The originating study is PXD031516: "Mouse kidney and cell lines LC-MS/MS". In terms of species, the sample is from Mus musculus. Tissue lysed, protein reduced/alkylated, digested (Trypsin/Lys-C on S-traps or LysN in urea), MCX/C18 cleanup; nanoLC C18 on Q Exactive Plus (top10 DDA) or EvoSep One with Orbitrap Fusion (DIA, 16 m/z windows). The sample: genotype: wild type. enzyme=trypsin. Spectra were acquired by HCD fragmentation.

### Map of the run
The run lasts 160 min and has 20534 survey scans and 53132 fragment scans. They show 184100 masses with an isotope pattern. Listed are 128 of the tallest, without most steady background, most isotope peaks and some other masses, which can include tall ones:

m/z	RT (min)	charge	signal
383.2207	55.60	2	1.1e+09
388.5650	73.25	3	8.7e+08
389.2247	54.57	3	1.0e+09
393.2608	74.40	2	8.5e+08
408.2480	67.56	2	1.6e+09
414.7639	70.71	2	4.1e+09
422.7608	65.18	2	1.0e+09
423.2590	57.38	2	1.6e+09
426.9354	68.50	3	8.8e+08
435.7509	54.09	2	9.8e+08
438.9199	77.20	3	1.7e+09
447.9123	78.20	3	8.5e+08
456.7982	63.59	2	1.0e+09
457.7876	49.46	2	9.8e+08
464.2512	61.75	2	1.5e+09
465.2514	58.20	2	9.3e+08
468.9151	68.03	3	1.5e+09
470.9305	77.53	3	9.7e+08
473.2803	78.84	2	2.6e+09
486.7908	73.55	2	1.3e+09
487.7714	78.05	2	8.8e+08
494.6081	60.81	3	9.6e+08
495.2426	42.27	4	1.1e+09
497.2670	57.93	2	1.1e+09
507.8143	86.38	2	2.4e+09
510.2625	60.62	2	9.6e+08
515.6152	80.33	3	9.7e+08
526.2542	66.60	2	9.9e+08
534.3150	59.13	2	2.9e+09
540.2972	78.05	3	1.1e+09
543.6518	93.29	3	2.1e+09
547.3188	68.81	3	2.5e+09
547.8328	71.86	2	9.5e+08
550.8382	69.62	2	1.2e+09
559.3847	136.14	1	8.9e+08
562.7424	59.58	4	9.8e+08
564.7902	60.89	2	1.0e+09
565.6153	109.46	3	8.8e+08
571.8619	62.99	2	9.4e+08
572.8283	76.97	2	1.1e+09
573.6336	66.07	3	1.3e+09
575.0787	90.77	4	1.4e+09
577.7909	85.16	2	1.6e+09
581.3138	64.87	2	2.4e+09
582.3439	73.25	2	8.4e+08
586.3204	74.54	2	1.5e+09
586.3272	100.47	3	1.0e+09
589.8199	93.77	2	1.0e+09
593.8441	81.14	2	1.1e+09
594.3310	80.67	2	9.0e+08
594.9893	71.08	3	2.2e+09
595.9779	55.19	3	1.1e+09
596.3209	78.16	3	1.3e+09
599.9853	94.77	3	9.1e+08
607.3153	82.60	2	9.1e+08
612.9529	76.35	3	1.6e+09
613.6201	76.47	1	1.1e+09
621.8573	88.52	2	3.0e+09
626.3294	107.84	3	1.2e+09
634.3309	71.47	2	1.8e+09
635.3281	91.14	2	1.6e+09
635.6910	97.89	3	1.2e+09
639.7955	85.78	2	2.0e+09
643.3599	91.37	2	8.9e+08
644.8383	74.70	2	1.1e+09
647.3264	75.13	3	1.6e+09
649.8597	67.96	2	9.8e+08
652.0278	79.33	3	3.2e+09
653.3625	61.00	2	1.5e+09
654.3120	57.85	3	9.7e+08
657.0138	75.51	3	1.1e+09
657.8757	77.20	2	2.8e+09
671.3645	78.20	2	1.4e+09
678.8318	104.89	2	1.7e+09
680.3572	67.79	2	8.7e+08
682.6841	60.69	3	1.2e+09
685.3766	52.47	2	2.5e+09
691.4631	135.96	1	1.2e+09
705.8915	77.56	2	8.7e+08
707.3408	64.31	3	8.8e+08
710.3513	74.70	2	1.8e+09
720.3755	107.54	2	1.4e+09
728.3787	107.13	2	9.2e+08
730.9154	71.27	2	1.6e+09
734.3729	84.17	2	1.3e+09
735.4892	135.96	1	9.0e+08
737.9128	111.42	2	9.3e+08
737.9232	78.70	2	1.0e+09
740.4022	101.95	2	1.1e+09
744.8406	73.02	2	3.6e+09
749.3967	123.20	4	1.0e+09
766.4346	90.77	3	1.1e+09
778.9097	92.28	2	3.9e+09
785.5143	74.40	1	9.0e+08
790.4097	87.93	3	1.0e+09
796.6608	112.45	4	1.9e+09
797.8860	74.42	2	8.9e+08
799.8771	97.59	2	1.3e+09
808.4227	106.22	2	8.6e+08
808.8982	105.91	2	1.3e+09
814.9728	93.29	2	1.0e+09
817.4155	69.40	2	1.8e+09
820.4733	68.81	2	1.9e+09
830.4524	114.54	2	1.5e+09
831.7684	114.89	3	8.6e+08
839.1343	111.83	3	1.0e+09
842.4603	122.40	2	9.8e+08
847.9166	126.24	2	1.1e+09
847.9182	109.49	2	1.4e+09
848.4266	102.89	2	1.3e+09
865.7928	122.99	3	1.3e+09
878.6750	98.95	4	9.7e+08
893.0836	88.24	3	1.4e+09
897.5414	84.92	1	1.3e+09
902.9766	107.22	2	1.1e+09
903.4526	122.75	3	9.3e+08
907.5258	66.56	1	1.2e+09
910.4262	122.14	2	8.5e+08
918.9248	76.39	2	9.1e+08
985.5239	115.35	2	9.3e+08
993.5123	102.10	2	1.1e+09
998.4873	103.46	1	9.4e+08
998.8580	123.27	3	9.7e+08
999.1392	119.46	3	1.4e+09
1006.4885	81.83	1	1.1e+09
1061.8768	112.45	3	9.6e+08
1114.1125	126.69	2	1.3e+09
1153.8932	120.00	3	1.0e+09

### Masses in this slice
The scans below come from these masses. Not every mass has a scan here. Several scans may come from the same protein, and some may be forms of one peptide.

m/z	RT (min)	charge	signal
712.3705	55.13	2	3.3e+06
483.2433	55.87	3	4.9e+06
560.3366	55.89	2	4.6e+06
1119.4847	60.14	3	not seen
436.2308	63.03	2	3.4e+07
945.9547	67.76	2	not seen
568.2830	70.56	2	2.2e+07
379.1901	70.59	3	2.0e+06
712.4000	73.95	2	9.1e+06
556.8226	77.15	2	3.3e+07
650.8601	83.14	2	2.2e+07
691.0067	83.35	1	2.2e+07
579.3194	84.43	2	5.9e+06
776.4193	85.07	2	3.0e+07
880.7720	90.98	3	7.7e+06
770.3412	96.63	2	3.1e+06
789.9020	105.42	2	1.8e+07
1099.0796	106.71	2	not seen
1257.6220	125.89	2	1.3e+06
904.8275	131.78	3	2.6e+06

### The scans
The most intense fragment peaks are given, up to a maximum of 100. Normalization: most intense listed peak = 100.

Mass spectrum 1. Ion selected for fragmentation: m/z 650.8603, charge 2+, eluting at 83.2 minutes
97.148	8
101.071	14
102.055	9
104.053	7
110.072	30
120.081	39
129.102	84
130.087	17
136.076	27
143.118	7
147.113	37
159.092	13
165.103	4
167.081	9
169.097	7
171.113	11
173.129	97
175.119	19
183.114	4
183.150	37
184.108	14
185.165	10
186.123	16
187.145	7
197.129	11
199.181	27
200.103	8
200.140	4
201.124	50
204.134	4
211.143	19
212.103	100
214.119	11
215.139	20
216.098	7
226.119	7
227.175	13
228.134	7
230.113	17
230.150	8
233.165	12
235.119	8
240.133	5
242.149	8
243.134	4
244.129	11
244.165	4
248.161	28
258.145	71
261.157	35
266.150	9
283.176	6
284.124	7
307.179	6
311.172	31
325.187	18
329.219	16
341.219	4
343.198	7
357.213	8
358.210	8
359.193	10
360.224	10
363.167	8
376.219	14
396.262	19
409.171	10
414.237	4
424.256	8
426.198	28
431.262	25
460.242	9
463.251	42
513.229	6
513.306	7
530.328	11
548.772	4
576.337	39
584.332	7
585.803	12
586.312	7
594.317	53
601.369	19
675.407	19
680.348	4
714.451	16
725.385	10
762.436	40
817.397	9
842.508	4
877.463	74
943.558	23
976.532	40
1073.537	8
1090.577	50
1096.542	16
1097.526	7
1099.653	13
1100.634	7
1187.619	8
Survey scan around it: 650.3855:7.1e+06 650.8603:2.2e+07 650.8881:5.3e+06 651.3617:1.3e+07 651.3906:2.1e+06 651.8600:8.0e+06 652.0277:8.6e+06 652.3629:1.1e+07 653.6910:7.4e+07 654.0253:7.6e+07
Sequence: LPNVDSVLSQTK (confidence 0.99)
Fragment matches: 129.102 [y1-H2O], 877.463 [y8], 594.317 [y11²⁺], 1090.577 [y10], 463.251 [y4], 976.532 [y9], 762.436 [y7], 576.337 [y5], 147.113 [y1], 183.150 [a2], 311.172 [int(PNV)], 248.161 [y2], 426.198 [int(PNVD)], 211.143 [b2], 675.407 [y6], 396.262 [a4], 325.187 [b3], 130.087 [y1-NH3], 376.219 [y3], 101.071 [Q immonium], 585.803 [y11-NH3²⁺], 725.385 [b7], 359.193 [y3-NH3], 1187.619 [y11], 358.210 [y3-H2O], 424.256 [b4], 230.150 [y2-H2O], 513.229 [int(PNVDS)], 307.179 [b3-H2O]

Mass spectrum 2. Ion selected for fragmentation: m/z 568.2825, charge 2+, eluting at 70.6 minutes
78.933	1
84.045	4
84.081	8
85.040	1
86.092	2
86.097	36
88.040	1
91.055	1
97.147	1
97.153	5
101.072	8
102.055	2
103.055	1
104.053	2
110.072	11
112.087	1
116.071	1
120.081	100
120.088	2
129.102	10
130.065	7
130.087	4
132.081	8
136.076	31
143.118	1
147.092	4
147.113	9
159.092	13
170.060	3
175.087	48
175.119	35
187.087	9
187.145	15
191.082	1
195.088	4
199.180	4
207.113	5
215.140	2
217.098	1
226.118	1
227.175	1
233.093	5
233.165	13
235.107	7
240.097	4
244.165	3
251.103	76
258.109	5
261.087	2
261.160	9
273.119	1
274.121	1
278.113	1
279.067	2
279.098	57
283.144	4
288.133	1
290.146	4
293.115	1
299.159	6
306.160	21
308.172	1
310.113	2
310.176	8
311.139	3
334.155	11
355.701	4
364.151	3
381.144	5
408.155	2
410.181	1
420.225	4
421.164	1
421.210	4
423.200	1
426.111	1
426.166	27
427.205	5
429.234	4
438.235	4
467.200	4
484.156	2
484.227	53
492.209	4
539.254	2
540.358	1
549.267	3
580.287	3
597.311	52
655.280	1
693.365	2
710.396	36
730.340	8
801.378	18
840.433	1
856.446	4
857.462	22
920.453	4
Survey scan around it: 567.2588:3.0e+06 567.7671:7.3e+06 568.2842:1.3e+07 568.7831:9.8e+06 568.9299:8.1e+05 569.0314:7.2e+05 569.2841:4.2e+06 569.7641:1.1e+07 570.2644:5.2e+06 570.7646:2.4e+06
Sequence: DYFLIGHDR (confidence 0.99)
Fragment matches: 120.081 [F immonium], 251.103 [a2], 279.098 [b2], 484.227 [y4], 597.311 [y5], 86.097 [L/I immonium], 710.396 [y6], 175.119 [y1], 136.076 [Y immonium], 426.166 [b3], 857.462 [y7], 233.165 [int(FL-CO)], 110.072 [H immonium], 261.160 [int(FL)], 299.159 [y5²⁺], 427.205 [y3], 195.088 [int(GH)], 355.701 [y6²⁺], 429.234 [y7²⁺], 199.180 [int(LI-CO)], 467.200 [y4-NH3], 283.144 [int(YF-CO)], 290.146 [y2], 580.287 [y5-NH3], 311.139 [int(YF)], 408.155 [b3-H2O], 539.254 [b4], 693.365 [y6-NH3], 261.087 [b2-H2O], 310.113 [int(GHD)], 88.040 [a1], 308.172 [int(IGH)], 410.181 [y3-NH3], 112.087 [R-NH3 immonium], 423.200 [int(IGHD)], 227.175 [int(LI)], 840.433 [y7-NH3], 273.119 [y2-NH3]

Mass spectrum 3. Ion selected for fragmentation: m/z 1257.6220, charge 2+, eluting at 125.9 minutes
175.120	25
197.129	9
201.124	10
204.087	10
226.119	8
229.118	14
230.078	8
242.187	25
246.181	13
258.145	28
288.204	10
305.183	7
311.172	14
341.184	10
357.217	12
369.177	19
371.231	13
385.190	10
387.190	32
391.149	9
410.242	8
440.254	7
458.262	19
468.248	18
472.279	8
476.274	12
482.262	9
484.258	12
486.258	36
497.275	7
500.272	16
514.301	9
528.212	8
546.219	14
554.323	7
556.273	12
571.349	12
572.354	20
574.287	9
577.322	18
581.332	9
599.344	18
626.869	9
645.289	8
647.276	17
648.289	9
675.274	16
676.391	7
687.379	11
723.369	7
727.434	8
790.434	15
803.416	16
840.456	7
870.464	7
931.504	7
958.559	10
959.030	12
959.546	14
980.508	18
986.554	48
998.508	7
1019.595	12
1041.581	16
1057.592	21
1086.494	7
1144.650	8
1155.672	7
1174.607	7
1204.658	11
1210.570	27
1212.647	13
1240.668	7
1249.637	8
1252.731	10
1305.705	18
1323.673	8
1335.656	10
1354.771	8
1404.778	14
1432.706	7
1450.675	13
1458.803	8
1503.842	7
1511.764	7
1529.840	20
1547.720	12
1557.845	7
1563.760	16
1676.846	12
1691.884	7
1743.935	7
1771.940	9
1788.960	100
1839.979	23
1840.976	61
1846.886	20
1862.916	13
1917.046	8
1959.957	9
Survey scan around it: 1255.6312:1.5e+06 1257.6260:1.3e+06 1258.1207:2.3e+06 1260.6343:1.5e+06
Sequence: VMC[Carbamidomethyl]FHPWSDVTLPLMSVPEIR (confidence 0.90)
Fragment matches: 175.120 [y1], 1839.979 [y16], 980.508 [y17-NH3²⁺], 1041.581 [y9], 675.274 [b5], 288.204 [y2], 514.301 [y4], 391.149 [b3], 1354.771 [y12], 497.275 [y4-NH3]

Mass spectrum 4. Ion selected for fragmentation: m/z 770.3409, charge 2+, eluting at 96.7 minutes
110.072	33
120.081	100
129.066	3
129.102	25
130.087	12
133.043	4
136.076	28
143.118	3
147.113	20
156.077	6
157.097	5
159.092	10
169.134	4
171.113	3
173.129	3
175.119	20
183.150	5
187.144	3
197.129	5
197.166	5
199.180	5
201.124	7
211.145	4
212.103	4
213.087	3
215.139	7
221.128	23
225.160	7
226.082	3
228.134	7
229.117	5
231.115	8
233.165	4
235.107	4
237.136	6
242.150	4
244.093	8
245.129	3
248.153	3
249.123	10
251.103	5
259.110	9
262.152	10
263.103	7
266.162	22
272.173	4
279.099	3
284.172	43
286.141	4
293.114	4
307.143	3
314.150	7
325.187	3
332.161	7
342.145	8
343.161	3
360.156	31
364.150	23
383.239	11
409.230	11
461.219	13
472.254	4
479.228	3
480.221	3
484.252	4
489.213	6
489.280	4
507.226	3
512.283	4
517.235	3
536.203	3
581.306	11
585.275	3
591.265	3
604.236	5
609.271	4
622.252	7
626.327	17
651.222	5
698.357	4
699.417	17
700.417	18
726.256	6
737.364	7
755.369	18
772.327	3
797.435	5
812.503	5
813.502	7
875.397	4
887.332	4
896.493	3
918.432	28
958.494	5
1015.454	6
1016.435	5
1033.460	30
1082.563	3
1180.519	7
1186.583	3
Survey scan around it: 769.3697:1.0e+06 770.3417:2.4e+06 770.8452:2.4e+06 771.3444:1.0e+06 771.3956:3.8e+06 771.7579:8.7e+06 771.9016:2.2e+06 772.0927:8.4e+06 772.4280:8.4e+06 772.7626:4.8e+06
Sequence: [Gln->pyro-Glu]-QFTFDYENEVHK (confidence 0.99)
Fragment matches: 120.081 [F immonium], 284.172 [y2], 110.072 [H immonium], 360.156 [b3], 1033.460 [y8], 136.076 [Y immonium], 918.432 [y7], 129.102 [y1-H2O], 221.128 [int(FT-CO)], 364.150 [int(TFD)], 266.162 [y2-H2O], 147.113 [y1], 755.369 [y6], 626.327 [y5], 130.087 [y1-NH3], 383.239 [y3], 249.123 [int(FT)], 259.110 [b2], 231.115 [a2], 342.145 [b3-H2O], 244.093 [int(EN)], 201.124 [int(EV-CO)], 1180.519 [y9], 737.364 [y6-H2O], 332.161 [a3], 622.252 [b5], 263.103 [int(FD)], 1015.454 [y8-H2O], 237.136 [int(VH)], 489.213 [b4-H2O], 251.103 [int(DY-CO)], 1016.435 [y8-NH3], 229.117 [int(EV)], 604.236 [b5-H2O], 235.107 [int(FD-CO)], 512.283 [y4], 293.114 [int(YE)], 507.226 [b4], 536.203 [int(YENE)], 479.228 [a4], 343.161 [int(NEV)], 480.221 [int(NEVH)], 517.235 [y8²⁺], 279.099 [int(DY)], 226.082 [int(EN-H2O)]

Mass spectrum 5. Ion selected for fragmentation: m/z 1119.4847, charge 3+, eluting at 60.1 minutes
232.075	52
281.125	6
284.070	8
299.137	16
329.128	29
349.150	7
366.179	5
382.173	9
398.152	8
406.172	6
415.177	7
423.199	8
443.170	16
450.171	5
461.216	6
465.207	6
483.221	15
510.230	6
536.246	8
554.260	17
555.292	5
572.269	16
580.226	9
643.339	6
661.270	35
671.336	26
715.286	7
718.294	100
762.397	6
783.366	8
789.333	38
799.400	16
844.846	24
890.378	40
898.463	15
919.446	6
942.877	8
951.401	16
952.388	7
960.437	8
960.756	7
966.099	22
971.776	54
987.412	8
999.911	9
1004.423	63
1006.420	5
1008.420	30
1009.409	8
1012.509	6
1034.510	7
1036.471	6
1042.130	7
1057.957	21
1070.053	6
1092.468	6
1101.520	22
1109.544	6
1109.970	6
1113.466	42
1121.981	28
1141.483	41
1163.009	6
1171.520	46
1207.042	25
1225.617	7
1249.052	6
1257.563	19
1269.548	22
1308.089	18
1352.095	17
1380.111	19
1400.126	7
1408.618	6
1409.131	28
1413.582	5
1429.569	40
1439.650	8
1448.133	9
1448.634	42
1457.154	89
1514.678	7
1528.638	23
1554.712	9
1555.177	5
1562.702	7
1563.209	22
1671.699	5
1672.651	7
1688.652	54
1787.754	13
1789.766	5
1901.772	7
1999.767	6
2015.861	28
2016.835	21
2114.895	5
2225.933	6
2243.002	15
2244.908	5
Sequence: C[Carbamidomethyl]APNPGGSTTAVQVNNVC[Carbamidomethyl]VC[Carbamidomethyl]QHNTAGPNC[Carbamidomethyl]DR at M+1 (confidence 0.98)
Fragment matches: 718.294 [y6], 1457.154 [y27²⁺], 1004.423 [y9], 1688.652 [y14], 232.075 [b2], 1171.520 [y20²⁺], 1448.634 [y27-NH3²⁺], 1113.466 [precursor-NH3³⁺], 1141.483 [y10], 1429.569 [y12], 890.378 [y8], 789.333 [y7], 661.270 [y5], 1008.420 [y17²⁺], 329.128 [b3], 1409.131 [y26²⁺ iso1], 2015.861 [y17], 1121.981 [y19²⁺], 1207.042 [y21²⁺], 844.846 [y14²⁺], 1528.638 [y13], 1563.209 [y29²⁺ iso1], 1269.548 [y11], 1057.957 [y18²⁺], 1380.111 [y25²⁺], 1257.563 [y22²⁺], 1308.089 [y23²⁺], 443.170 [b4], 951.401 [y16²⁺], 299.137 [int(PGGS)], 1787.754 [y15], 580.226 [b6-NH3], 1448.133 [y27-H2O²⁺], 999.911 [y17-NH3²⁺], 942.877 [y16-NH3²⁺], 423.199 [int(PNPGG)], 987.412 [y9-NH3], 1901.772 [y16], 1562.702 [y29²⁺], 1042.130 [y29³⁺], 715.286 [y12²⁺], 415.177 [a4], 1400.126 [y26-NH3²⁺], 1163.009 [y20-NH3²⁺], 1408.618 [y26²⁺], 510.230 [int(PNPGGS)], 1249.052 [y22-NH3²⁺], 2225.933 [y19-NH3], 2114.895 [y18], 450.171 [y3], 366.179 [int(PNPG)]

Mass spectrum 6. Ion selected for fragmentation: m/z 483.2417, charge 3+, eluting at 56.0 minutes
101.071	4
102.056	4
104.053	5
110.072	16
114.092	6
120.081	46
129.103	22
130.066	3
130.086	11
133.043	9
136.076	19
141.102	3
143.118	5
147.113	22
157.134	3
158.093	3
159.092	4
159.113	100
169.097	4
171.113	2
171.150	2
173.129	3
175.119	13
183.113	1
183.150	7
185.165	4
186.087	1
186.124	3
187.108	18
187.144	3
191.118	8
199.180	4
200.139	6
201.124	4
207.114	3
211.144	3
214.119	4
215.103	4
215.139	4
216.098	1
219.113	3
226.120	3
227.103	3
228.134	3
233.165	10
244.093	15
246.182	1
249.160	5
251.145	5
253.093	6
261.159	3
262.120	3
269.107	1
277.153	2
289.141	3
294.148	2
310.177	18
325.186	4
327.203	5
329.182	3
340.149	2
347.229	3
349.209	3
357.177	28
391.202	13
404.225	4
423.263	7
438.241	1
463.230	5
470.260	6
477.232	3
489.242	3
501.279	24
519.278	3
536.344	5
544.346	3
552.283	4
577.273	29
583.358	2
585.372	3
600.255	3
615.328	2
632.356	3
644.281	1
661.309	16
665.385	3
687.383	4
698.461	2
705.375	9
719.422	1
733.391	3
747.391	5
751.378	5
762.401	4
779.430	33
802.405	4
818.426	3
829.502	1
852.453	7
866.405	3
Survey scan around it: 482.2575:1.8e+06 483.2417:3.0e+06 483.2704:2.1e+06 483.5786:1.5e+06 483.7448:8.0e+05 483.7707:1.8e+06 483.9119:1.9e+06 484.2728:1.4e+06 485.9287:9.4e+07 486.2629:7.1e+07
Sequence: HDPLNPLC[Carbamidomethyl]PGATR (confidence 0.99)
Fragment matches: 577.273 [b5], 501.279 [y5], 661.309 [y6], 110.072 [H immonium], 175.119 [y1], 133.043 [C(cam) immonium], 253.093 [b2], 463.230 [b4], 251.145 [y5²⁺], 404.225 [y4], 289.141 [b5²⁺], 158.093 [y1-NH3], 644.281 [y6-NH3]
Likely co-fragmented peptide: SVNELIYK, charge 2, m/z 483.27; its peaks: 147.113 [y1], 187.108 [b2], 310.177 [y2], 423.263 [y3], 536.344 [y4], 665.385 [y5], 779.430 [y6]

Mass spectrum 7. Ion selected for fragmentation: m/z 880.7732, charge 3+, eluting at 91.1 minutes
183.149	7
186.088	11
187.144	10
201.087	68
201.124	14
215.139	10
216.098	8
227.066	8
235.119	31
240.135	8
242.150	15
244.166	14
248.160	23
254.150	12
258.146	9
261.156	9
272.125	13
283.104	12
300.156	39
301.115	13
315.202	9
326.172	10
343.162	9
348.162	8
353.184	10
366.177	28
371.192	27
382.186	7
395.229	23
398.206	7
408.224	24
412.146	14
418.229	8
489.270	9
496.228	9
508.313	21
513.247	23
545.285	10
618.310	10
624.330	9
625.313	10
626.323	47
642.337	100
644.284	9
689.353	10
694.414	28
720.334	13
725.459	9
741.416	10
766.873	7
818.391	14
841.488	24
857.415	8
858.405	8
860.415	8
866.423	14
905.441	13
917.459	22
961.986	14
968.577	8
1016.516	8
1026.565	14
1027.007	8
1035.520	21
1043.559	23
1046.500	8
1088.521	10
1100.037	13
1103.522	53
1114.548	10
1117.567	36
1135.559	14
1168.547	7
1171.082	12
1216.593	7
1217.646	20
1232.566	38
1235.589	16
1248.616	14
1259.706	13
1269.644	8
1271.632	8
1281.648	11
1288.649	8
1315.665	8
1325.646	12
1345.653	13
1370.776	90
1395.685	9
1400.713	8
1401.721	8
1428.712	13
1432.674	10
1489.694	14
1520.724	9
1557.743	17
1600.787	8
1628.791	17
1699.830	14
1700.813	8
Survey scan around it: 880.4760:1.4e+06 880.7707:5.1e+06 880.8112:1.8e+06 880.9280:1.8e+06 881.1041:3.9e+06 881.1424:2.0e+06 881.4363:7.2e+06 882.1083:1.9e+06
Sequence: AEVAAEFLNDRVPNC[Carbamidomethyl]NVVPHFNK (confidence 0.99)
Fragment matches: 642.337 [y5], 201.087 [b2], 300.156 [b3], 371.192 [b4], 408.224 [y3], 1035.520 [y17²⁺], 242.150 [int(VAA)], 961.986 [y16²⁺], 1135.559 [y19²⁺], 272.125 [int(AAE)], 1100.037 [y18²⁺], 905.441 [y15²⁺], 1171.082 [y20²⁺], 1325.646 [y11], 625.313 [y5-NH3], 353.184 [b4-H2O], 1114.548 [y9], 545.285 [y4], 343.162 [int(LND)], 496.228 [int(PHFN)], 1395.685 [b13-NH3], 261.156 [y2], 1315.665 [b12], 1027.007 [y17-NH3²⁺], 382.186 [int(PHF)], 1216.593 [b11]
Likely co-fragmented peptide: ISSTLYQATAPVLTPAK, charge 2, m/z 880.99; its peaks: 201.124 [b2], 315.202 [y3], 725.459 [y7], 968.577 [y10], 1259.706 [y12]

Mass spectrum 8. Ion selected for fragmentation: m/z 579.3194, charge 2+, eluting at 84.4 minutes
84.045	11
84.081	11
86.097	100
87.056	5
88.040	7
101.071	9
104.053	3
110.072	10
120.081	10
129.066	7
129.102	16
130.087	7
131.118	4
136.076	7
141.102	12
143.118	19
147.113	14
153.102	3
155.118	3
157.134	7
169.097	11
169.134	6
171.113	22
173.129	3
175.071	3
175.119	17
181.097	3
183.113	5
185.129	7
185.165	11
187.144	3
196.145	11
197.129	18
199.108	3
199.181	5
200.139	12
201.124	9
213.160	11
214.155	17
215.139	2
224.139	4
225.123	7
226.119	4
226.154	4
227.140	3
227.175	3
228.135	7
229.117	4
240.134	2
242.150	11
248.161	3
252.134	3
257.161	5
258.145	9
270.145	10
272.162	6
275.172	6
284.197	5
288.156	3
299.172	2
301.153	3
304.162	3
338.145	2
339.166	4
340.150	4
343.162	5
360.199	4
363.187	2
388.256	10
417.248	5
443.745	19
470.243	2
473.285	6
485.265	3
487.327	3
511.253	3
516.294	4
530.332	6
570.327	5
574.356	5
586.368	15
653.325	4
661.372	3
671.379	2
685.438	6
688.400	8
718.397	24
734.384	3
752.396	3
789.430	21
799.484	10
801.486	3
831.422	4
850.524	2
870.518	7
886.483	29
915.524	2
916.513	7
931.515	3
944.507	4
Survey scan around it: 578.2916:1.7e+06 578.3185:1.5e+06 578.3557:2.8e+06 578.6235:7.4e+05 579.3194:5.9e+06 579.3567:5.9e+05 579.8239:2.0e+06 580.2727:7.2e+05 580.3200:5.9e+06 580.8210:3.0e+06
Sequence: GLTPAGMLIER (confidence 0.99)
Fragment matches: 86.097 [L/I immonium], 886.483 [y8], 718.397 [y6], 171.113 [b2], 789.430 [y7], 143.118 [a2], 443.745 [y8²⁺], 175.119 [y1], 84.045 [E-H2O immonium], 270.145 [int(TPA)], 530.332 [y4], 272.162 [b3], 417.248 [y3], 226.119 [int(PAG)], 304.162 [y2], 485.265 [y9-H2O²⁺], 252.134 [int(TPA-H2O)], 153.102 [b2-H2O], 661.372 [y5], 104.053 [M immonium], 470.243 [int(PAGML)]

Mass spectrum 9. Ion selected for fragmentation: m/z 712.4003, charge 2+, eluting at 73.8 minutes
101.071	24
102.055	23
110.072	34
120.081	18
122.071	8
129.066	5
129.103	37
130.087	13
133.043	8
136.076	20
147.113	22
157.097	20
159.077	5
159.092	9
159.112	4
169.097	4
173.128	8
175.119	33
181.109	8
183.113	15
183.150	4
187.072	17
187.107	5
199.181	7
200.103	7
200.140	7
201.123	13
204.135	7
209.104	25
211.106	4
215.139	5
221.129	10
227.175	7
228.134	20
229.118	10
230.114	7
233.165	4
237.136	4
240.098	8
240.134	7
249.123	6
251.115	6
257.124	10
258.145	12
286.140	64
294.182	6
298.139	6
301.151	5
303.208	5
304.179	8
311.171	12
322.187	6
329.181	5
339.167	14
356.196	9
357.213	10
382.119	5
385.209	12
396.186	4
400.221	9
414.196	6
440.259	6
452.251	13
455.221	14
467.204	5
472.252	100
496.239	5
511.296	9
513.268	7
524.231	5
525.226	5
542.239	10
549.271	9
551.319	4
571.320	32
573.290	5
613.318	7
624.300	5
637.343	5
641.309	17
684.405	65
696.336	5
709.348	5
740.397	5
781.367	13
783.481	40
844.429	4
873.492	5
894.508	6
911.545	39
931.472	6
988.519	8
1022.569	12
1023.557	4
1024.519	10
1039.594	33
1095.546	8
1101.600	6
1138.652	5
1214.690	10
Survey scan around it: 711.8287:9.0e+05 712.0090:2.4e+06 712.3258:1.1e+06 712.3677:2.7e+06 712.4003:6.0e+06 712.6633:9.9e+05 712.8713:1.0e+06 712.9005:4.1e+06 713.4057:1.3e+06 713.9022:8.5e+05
Sequence: VGEVQQVLVPAER (confidence 0.99)
Fragment matches: 472.252 [y4], 684.405 [y6], 286.140 [b3], 783.481 [y7], 129.103 [a2], 1039.594 [y9], 175.119 [y1], 571.320 [y5], 101.071 [Q immonium], 102.055 [E immonium], 157.097 [b2], 228.134 [int(VQ)], 187.072 [int(GE)], 455.221 [y4-NH3], 201.123 [int(EV-CO)], 258.145 [a3], 385.209 [b4], 1022.569 [y9-NH3], 357.213 [a4], 229.118 [int(EV)], 257.124 [int(QQ)], 511.296 [y9-H2O²⁺], 356.196 [int(VQQ)], 200.140 [int(VQ-CO)], 513.268 [b5], 894.508 [y8-NH3], 298.139 [int(PAE)], 624.300 [b6-NH3], 1138.652 [y10], 159.077 [int(GE-CO)], 496.239 [b5-NH3], 740.397 [b7], 169.097 [int(PA)]

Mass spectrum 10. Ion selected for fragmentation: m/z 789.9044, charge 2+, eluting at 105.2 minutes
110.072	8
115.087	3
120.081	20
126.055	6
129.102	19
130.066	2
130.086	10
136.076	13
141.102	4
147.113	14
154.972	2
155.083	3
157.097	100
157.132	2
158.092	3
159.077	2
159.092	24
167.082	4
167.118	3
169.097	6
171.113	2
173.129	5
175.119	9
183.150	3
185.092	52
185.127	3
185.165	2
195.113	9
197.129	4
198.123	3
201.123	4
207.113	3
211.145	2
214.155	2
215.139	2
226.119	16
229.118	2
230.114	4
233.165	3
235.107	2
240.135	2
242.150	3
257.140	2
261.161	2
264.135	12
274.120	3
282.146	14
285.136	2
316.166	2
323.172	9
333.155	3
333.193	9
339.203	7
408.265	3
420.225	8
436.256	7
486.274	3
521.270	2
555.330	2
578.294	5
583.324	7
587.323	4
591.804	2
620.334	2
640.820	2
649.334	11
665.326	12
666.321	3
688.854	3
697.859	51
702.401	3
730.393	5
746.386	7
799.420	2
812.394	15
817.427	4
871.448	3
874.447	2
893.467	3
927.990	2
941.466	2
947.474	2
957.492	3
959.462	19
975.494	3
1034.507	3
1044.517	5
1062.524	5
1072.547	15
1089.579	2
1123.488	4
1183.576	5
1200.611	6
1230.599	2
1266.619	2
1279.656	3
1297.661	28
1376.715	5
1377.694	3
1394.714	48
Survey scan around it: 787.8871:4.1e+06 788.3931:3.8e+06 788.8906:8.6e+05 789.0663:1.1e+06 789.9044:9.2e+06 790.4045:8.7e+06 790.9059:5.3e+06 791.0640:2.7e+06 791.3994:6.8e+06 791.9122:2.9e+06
Sequence: SPPPQLFFSGTSWK (confidence 0.99)
Fragment matches: 157.097 [a2], 185.092 [b2], 697.859 [y12²⁺], 1394.714 [y12], 1297.661 [y11], 159.092 [W immonium], 120.081 [F immonium], 129.102 [y1-H2O], 959.462 [y8], 226.119 [int(PQ)], 1072.547 [y9], 812.394 [y7], 147.113 [y1], 282.146 [b3], 665.326 [y6], 264.135 [b3-H2O], 649.334 [y11²⁺], 130.086 [y1-NH3], 333.193 [y2], 195.113 [int(PP)], 323.172 [int(PPQ)], 420.225 [y3], 436.256 [int(PPQL)], 746.386 [y13²⁺], 339.203 [int(PQL)], 583.324 [int(PPQLF)], 1200.611 [y10], 578.294 [y5], 730.393 [int(PPQLFF)], 1183.576 [y10-NH3], 167.082 [b2-H2O], 688.854 [y12-H2O²⁺], 1377.694 [y12-NH3], 207.113 [int(FS-CO)], 1279.656 [y11-H2O], 274.120 [int(SW)], 167.118 [int(PP-CO)], 198.123 [int(PQ-CO)], 233.165 [int(LF-CO)], 486.274 [int(PQLF)], 242.150 [int(QL)], 640.820 [y11-NH3²⁺], 235.107 [int(FS)], 316.166 [y2-NH3], 261.161 [int(LF)], 591.804 [y10-H2O²⁺], 214.155 [int(QL-CO)], 521.270 [y4], 159.077 [int(GT)]

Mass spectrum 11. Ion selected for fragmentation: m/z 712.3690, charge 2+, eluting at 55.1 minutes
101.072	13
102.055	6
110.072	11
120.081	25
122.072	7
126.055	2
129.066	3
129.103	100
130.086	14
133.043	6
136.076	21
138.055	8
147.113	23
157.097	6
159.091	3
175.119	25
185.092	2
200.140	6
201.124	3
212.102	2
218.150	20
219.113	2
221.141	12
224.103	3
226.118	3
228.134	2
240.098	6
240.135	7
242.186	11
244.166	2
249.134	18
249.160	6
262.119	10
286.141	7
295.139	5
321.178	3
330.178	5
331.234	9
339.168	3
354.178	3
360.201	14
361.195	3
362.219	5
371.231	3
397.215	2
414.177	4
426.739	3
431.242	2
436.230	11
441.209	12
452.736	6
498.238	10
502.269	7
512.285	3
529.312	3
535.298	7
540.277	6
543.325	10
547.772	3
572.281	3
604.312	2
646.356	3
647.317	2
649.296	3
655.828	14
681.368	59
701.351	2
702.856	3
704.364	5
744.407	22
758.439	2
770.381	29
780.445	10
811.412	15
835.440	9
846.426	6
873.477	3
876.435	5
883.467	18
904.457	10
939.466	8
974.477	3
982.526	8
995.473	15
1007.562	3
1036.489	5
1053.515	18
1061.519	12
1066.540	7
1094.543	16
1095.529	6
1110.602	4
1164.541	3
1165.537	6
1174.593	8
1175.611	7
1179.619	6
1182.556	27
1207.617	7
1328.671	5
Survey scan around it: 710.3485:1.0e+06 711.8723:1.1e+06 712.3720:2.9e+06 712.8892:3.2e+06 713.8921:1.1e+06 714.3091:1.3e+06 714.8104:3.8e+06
Sequence: LKENQEFVNFR (confidence 0.99)
Fragment matches: 1182.556 [y9], 120.081 [F immonium], 175.119 [y1], 1053.515 [y8], 811.412 [y6], 655.828 [y10²⁺], 101.072 [Q immonium], 436.230 [y3], 242.186 [b2], 939.466 [y7], 535.298 [y4], 102.055 [E immonium], 1165.537 [y9-NH3], 1036.489 [y8-NH3], 371.231 [b3], 1164.541 [y9-H2O], 647.317 [y10-NH3²⁺]

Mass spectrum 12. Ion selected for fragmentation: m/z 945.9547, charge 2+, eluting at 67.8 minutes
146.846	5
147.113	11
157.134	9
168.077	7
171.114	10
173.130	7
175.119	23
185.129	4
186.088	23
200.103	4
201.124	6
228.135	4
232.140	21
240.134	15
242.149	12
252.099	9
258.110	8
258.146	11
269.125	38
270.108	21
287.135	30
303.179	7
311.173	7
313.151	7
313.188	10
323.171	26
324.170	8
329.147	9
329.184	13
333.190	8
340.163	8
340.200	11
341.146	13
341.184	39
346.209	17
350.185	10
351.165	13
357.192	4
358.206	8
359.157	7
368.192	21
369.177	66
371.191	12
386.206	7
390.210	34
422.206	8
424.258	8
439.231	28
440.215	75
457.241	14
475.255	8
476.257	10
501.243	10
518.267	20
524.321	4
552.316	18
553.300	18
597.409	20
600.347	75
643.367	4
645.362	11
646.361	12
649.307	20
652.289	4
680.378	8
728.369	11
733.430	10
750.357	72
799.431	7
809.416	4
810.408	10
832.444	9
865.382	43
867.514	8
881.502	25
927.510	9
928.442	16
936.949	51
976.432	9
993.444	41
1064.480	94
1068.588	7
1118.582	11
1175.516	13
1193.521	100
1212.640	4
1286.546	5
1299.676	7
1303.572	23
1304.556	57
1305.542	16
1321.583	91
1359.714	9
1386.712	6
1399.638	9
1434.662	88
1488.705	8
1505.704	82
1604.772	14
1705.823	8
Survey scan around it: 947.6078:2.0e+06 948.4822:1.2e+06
Sequence: QGTVALQEAQDTMQGTGR (confidence 0.99)
Fragment matches: 1193.521 [y11], 1064.480 [y10], 1321.583 [y12], 1434.662 [y13], 1505.704 [y14], 440.215 [b5-NH3], 750.357 [y7], 369.177 [b4-NH3], 1304.556 [y12-NH3], 936.949 [precursor-H2O²⁺], 865.382 [y8], 993.444 [y9], 269.125 [b3-H2O], 390.210 [y4], 287.135 [b3], 439.231 [b5-H2O], 1303.572 [y12-H2O], 186.088 [b2], 175.119 [y1], 270.108 [b3-NH3], 232.140 [y2], 368.192 [b4-H2O], 518.267 [y5], 649.307 [y6], 552.316 [b6-H2O], 553.300 [b6-NH3], 240.134 [int(GTV-H2O)], 457.241 [b5], 1604.772 [y15], 329.184 [int(GTVA)], 1175.516 [y11-H2O], 242.149 [int(LQ)], 371.191 [int(LQE)], 258.146 [int(GTV)], 810.408 [b8-NH3], 171.114 [int(VA)], 313.188 [int(ALQ)], 501.243 [y5-NH3], 329.147 [int(QEA)], 157.134 [int(AL-CO)], 680.378 [b7-H2O], 333.190 [y3], 1705.823 [y16], 258.110 [int(QE)], 168.077 [b2-H2O], 386.206 [b4], 173.130 [int(TV-CO)], 201.124 [int(TV)], 185.129 [int(AL)], 200.103 [int(AQ)], 652.289 [y12-H2O²⁺], 809.416 [b8-H2O]

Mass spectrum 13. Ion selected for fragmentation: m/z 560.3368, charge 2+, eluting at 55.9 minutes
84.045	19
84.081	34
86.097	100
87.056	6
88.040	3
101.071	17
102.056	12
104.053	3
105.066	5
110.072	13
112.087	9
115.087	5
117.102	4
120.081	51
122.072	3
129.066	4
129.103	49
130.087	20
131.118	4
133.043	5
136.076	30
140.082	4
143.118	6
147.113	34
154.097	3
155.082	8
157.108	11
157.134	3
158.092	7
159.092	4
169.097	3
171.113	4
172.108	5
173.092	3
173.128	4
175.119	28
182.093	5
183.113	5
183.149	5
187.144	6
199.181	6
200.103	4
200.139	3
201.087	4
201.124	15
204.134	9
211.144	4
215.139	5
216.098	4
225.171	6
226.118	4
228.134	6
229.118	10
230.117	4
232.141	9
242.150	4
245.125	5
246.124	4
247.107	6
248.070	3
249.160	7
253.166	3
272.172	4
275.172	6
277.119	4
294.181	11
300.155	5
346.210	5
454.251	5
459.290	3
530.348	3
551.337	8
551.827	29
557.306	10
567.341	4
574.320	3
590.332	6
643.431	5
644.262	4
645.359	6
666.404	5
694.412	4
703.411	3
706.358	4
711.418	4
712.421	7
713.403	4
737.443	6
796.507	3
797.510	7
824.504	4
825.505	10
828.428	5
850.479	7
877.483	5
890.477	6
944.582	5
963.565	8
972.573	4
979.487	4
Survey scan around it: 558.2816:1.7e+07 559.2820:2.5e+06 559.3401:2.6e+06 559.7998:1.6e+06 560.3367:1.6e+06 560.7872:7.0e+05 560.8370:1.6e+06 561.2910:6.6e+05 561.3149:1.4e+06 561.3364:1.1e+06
Sequence: RLFILSQSR (confidence 0.99)
Fragment matches: 86.097 [L/I immonium], 120.081 [F immonium], 551.827 [precursor-NH3²⁺], 175.119 [y1], 84.045 [Q-NH3 immonium], 101.071 [Q immonium], 157.108 [y1-H2O], 112.087 [R-NH3 immonium], 963.565 [y8], 551.337 [precursor-H2O²⁺], 158.092 [y1-NH3], 850.479 [y7], 590.332 [y5], 643.431 [b5], 245.125 [y2-NH3], 230.117 [y4-H2O²⁺], 530.348 [b4], 253.166 [b2-NH3], 703.411 [y6]

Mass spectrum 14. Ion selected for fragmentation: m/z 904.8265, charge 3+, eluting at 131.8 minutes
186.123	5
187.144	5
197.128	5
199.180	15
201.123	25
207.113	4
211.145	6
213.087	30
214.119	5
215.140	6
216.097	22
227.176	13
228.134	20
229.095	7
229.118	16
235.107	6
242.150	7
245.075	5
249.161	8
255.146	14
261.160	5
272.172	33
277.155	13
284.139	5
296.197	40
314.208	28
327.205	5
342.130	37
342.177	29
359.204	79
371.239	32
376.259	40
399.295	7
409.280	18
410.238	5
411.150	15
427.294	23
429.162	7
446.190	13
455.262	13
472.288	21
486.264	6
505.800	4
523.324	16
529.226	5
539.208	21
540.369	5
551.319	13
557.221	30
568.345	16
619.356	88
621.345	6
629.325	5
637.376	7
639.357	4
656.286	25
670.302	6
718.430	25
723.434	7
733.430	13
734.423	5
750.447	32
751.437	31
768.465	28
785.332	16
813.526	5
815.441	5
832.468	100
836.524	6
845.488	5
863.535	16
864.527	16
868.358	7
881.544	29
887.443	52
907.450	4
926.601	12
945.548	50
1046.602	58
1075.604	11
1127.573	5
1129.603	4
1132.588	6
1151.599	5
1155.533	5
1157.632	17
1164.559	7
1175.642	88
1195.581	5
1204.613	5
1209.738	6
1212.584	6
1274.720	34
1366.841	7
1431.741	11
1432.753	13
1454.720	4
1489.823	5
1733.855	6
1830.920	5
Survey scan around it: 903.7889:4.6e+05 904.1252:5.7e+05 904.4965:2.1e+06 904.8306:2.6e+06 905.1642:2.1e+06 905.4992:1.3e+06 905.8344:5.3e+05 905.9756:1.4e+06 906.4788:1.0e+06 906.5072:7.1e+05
Sequence: LSILLNNIPDESQVETLNVFLSPR at M+1 (confidence 0.99)
Fragment matches: 832.468 [y7], 1175.642 [y10], 619.356 [y5], 359.204 [y3], 1046.602 [y9], 945.548 [y8], 296.197 [b3-H2O], 342.130 [int(PDE)], 1274.720 [y11], 272.172 [y2], 750.447 [b7-H2O], 751.437 [b7-NH3], 557.221 [int(PDESQ)], 213.087 [int(PD)], 342.177 [y3-NH3], 881.544 [b8], 768.465 [b7], 314.208 [b3], 656.286 [int(PDESQV)], 718.430 [y6], 201.123 [b2], 427.294 [b4], 216.097 [int(SQ)], 472.288 [y4], 228.134 [y4-NH3²⁺], 409.280 [b4-H2O], 1157.632 [y10-H2O], 864.527 [b8-NH3], 229.118 [int(VE)], 863.535 [b8-H2O], 199.180 [int(IL-CO)], 255.146 [y2-NH3], 227.176 [int(IL)], 455.262 [y4-NH3], 1075.604 [b10-H2O], 429.162 [int(PDES)], 229.095 [int(NN)], 399.295 [a4], 211.145 [int(IP)], 1733.855 [y15], 215.140 [int(TL)], 1830.920 [y16], 187.144 [int(TL-CO)], 245.075 [int(DE)], 186.123 [int(NV-CO)], 1489.823 [y13], 214.119 [int(NV)], 815.441 [y7-NH3], 261.160 [int(FL)], 327.205 [int(LNV)], 197.128 [int(TL-H2O)], 540.369 [b5], 907.450 [y16-NH3²⁺]

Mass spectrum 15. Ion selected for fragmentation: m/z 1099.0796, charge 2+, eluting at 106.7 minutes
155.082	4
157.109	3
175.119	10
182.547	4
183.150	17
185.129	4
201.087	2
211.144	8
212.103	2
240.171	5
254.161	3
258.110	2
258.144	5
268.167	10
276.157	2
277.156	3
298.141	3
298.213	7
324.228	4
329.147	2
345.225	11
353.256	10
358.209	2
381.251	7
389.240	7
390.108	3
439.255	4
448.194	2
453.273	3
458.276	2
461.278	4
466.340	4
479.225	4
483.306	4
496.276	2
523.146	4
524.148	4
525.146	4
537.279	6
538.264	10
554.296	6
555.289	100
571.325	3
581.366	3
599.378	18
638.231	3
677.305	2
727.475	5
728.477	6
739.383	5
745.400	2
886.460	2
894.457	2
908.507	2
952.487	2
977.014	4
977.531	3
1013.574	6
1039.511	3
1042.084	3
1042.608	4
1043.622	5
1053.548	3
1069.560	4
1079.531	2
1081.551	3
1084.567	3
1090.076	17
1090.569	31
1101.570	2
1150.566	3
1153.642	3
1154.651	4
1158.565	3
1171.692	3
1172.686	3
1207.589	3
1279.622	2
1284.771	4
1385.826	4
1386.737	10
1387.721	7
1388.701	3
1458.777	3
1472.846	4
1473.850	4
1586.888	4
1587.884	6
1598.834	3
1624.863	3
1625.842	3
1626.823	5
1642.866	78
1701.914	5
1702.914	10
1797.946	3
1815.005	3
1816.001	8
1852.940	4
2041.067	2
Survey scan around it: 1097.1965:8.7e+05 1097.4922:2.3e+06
Sequence: RPVSDPSPFLGLC[Carbamidomethyl]SIPEGIR (confidence 0.90)
Fragment matches: 555.289 [b5], 1642.866 [y15], 1090.569 [precursor-NH3²⁺], 1090.076 [precursor-H2O²⁺], 183.150 [int(IP-CO)], 345.225 [y3], 175.119 [y1], 538.264 [b5-NH3], 211.144 [int(IP)], 537.279 [b5-H2O], 554.296 [y5-NH3], 1626.823 [b15], 739.383 [b7], 1852.940 [b17], 1598.834 [a15], 571.325 [y5], 157.109 [y1-H2O], 1458.777 [y13], 1084.567 [y10-NH3], 1624.863 [y15-H2O], 254.161 [b2], 1625.842 [y15-NH3], 1101.570 [y10], 2041.067 [y19], 1079.531 [b10-NH3]
Likely co-fragmented peptide: IGPILDNSTLQSEVKPILEK, charge 2, m/z 1097.62; its peaks: 268.167 [b3], 276.157 [y2], 381.251 [b4], 389.240 [y3], 599.378 [y5], 727.475 [y6]

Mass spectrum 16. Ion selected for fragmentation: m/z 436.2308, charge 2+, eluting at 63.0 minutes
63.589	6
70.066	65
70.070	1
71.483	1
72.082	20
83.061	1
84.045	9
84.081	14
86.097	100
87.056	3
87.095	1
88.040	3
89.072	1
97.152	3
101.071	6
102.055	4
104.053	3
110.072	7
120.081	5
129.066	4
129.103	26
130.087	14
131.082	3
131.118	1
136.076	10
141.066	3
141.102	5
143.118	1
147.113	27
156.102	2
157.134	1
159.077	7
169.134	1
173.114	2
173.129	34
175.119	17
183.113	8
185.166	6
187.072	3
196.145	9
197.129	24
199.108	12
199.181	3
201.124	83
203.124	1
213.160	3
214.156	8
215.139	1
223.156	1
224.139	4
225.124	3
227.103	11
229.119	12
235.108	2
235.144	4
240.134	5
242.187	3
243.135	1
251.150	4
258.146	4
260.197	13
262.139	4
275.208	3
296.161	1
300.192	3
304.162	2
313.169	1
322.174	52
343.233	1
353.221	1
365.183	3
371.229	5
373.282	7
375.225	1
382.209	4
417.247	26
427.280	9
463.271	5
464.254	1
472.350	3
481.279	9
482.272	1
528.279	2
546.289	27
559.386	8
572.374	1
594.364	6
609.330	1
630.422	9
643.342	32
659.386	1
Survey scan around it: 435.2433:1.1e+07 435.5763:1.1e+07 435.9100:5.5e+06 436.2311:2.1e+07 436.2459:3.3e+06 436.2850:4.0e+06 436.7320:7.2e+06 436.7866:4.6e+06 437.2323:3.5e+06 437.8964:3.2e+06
Sequence: DLPELER (confidence 0.98)
Fragment matches: 86.097 [L/I immonium], 201.124 [a2], 70.066 [P immonium], 322.174 [y5²⁺], 643.342 [y5], 546.289 [y4], 417.247 [y3], 175.119 [y1], 229.119 [b2], 199.108 [int(PE-CO)], 227.103 [int(PE)], 84.045 [E-H2O immonium], 102.055 [E immonium], 225.124 [int(EL-H2O)], 88.040 [a1], 528.279 [y4-H2O], 304.162 [y2], 243.135 [int(EL)], 215.139 [int(EL-CO)], 313.169 [y5-H2O²⁺]
Likely co-fragmented peptide: QLASVILK, charge 2, m/z 436.29; its peaks: 147.113 [y1], 260.197 [y2], 373.282 [y3], 472.350 [y4], 559.386 [y5], 630.422 [y6]

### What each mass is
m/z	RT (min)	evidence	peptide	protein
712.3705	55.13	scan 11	LKENQEFVNFR	Nipsnap2
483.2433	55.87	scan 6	HDPLNPLC[Carbamidomethyl]PGATR	Galt
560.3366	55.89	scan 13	RLFILSQSR	Plekhs1
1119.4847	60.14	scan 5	C[Carbamidomethyl]APNPGGSTTAVQVNNVC[Carbamidomethyl]VC[Carbamidomethyl]QHNTAGPNC[Carbamidomethyl]DR at M+1	Lamb3
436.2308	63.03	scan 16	DLPELER	Plekhs1
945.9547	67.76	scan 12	QGTVALQEAQDTMQGTGR	Lamb3
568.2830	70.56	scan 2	DYFLIGHDR	Plekhs1
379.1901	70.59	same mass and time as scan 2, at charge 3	DYFLIGHDR	Plekhs1
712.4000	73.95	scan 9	VGEVQQVLVPAER	Lamb3
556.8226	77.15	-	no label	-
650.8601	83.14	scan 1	LPNVDSVLSQTK	Lamb3
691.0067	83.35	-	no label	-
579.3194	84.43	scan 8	GLTPAGMLIER	Lamb3
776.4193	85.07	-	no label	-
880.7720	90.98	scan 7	AEVAAEFLNDRVPNC[Carbamidomethyl]NVVPHFNK	Uba3
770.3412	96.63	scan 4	[Gln->pyro-Glu]-QFTFDYENEVHK	Plekhs1
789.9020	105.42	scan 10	SPPPQLFFSGTSWK	Plekhs1
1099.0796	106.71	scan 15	RPVSDPSPFLGLC[Carbamidomethyl]SIPEGIR	Plekhs1
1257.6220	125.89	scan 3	VMC[Carbamidomethyl]FHPWSDVTLPLMSVPEIR	Galt
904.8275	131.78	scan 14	LSILLNNIPDESQVETLNVFLSPR at M+1	Plekhs1

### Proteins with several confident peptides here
- Scans 1, 5, 8, 9 and 12: 5 peptides of Laminin subunit beta-3 (Lamb3, Q61087). These scans cover residues 125-135, 259-289, 938-949, 985-1002 and 1011-1023 of its 1168 residues.
- Scans 2, 4, 10, 13, 14, 15 and 16: 7 peptides of Pleckstrin homology domain-containing family S member 1 (Plekhs1, Q8BW88). These scans cover residues 12-23, 30-43, 45-53, 112-120, 154-173, 331-354 and 450-456 of its 474 residues.
- Scans 3 and 6: 2 peptides of Galactose-1-phosphate uridylyltransferase (Galt, Q03249). These scans cover residues 68-80 and 128-148 of its 379 residues.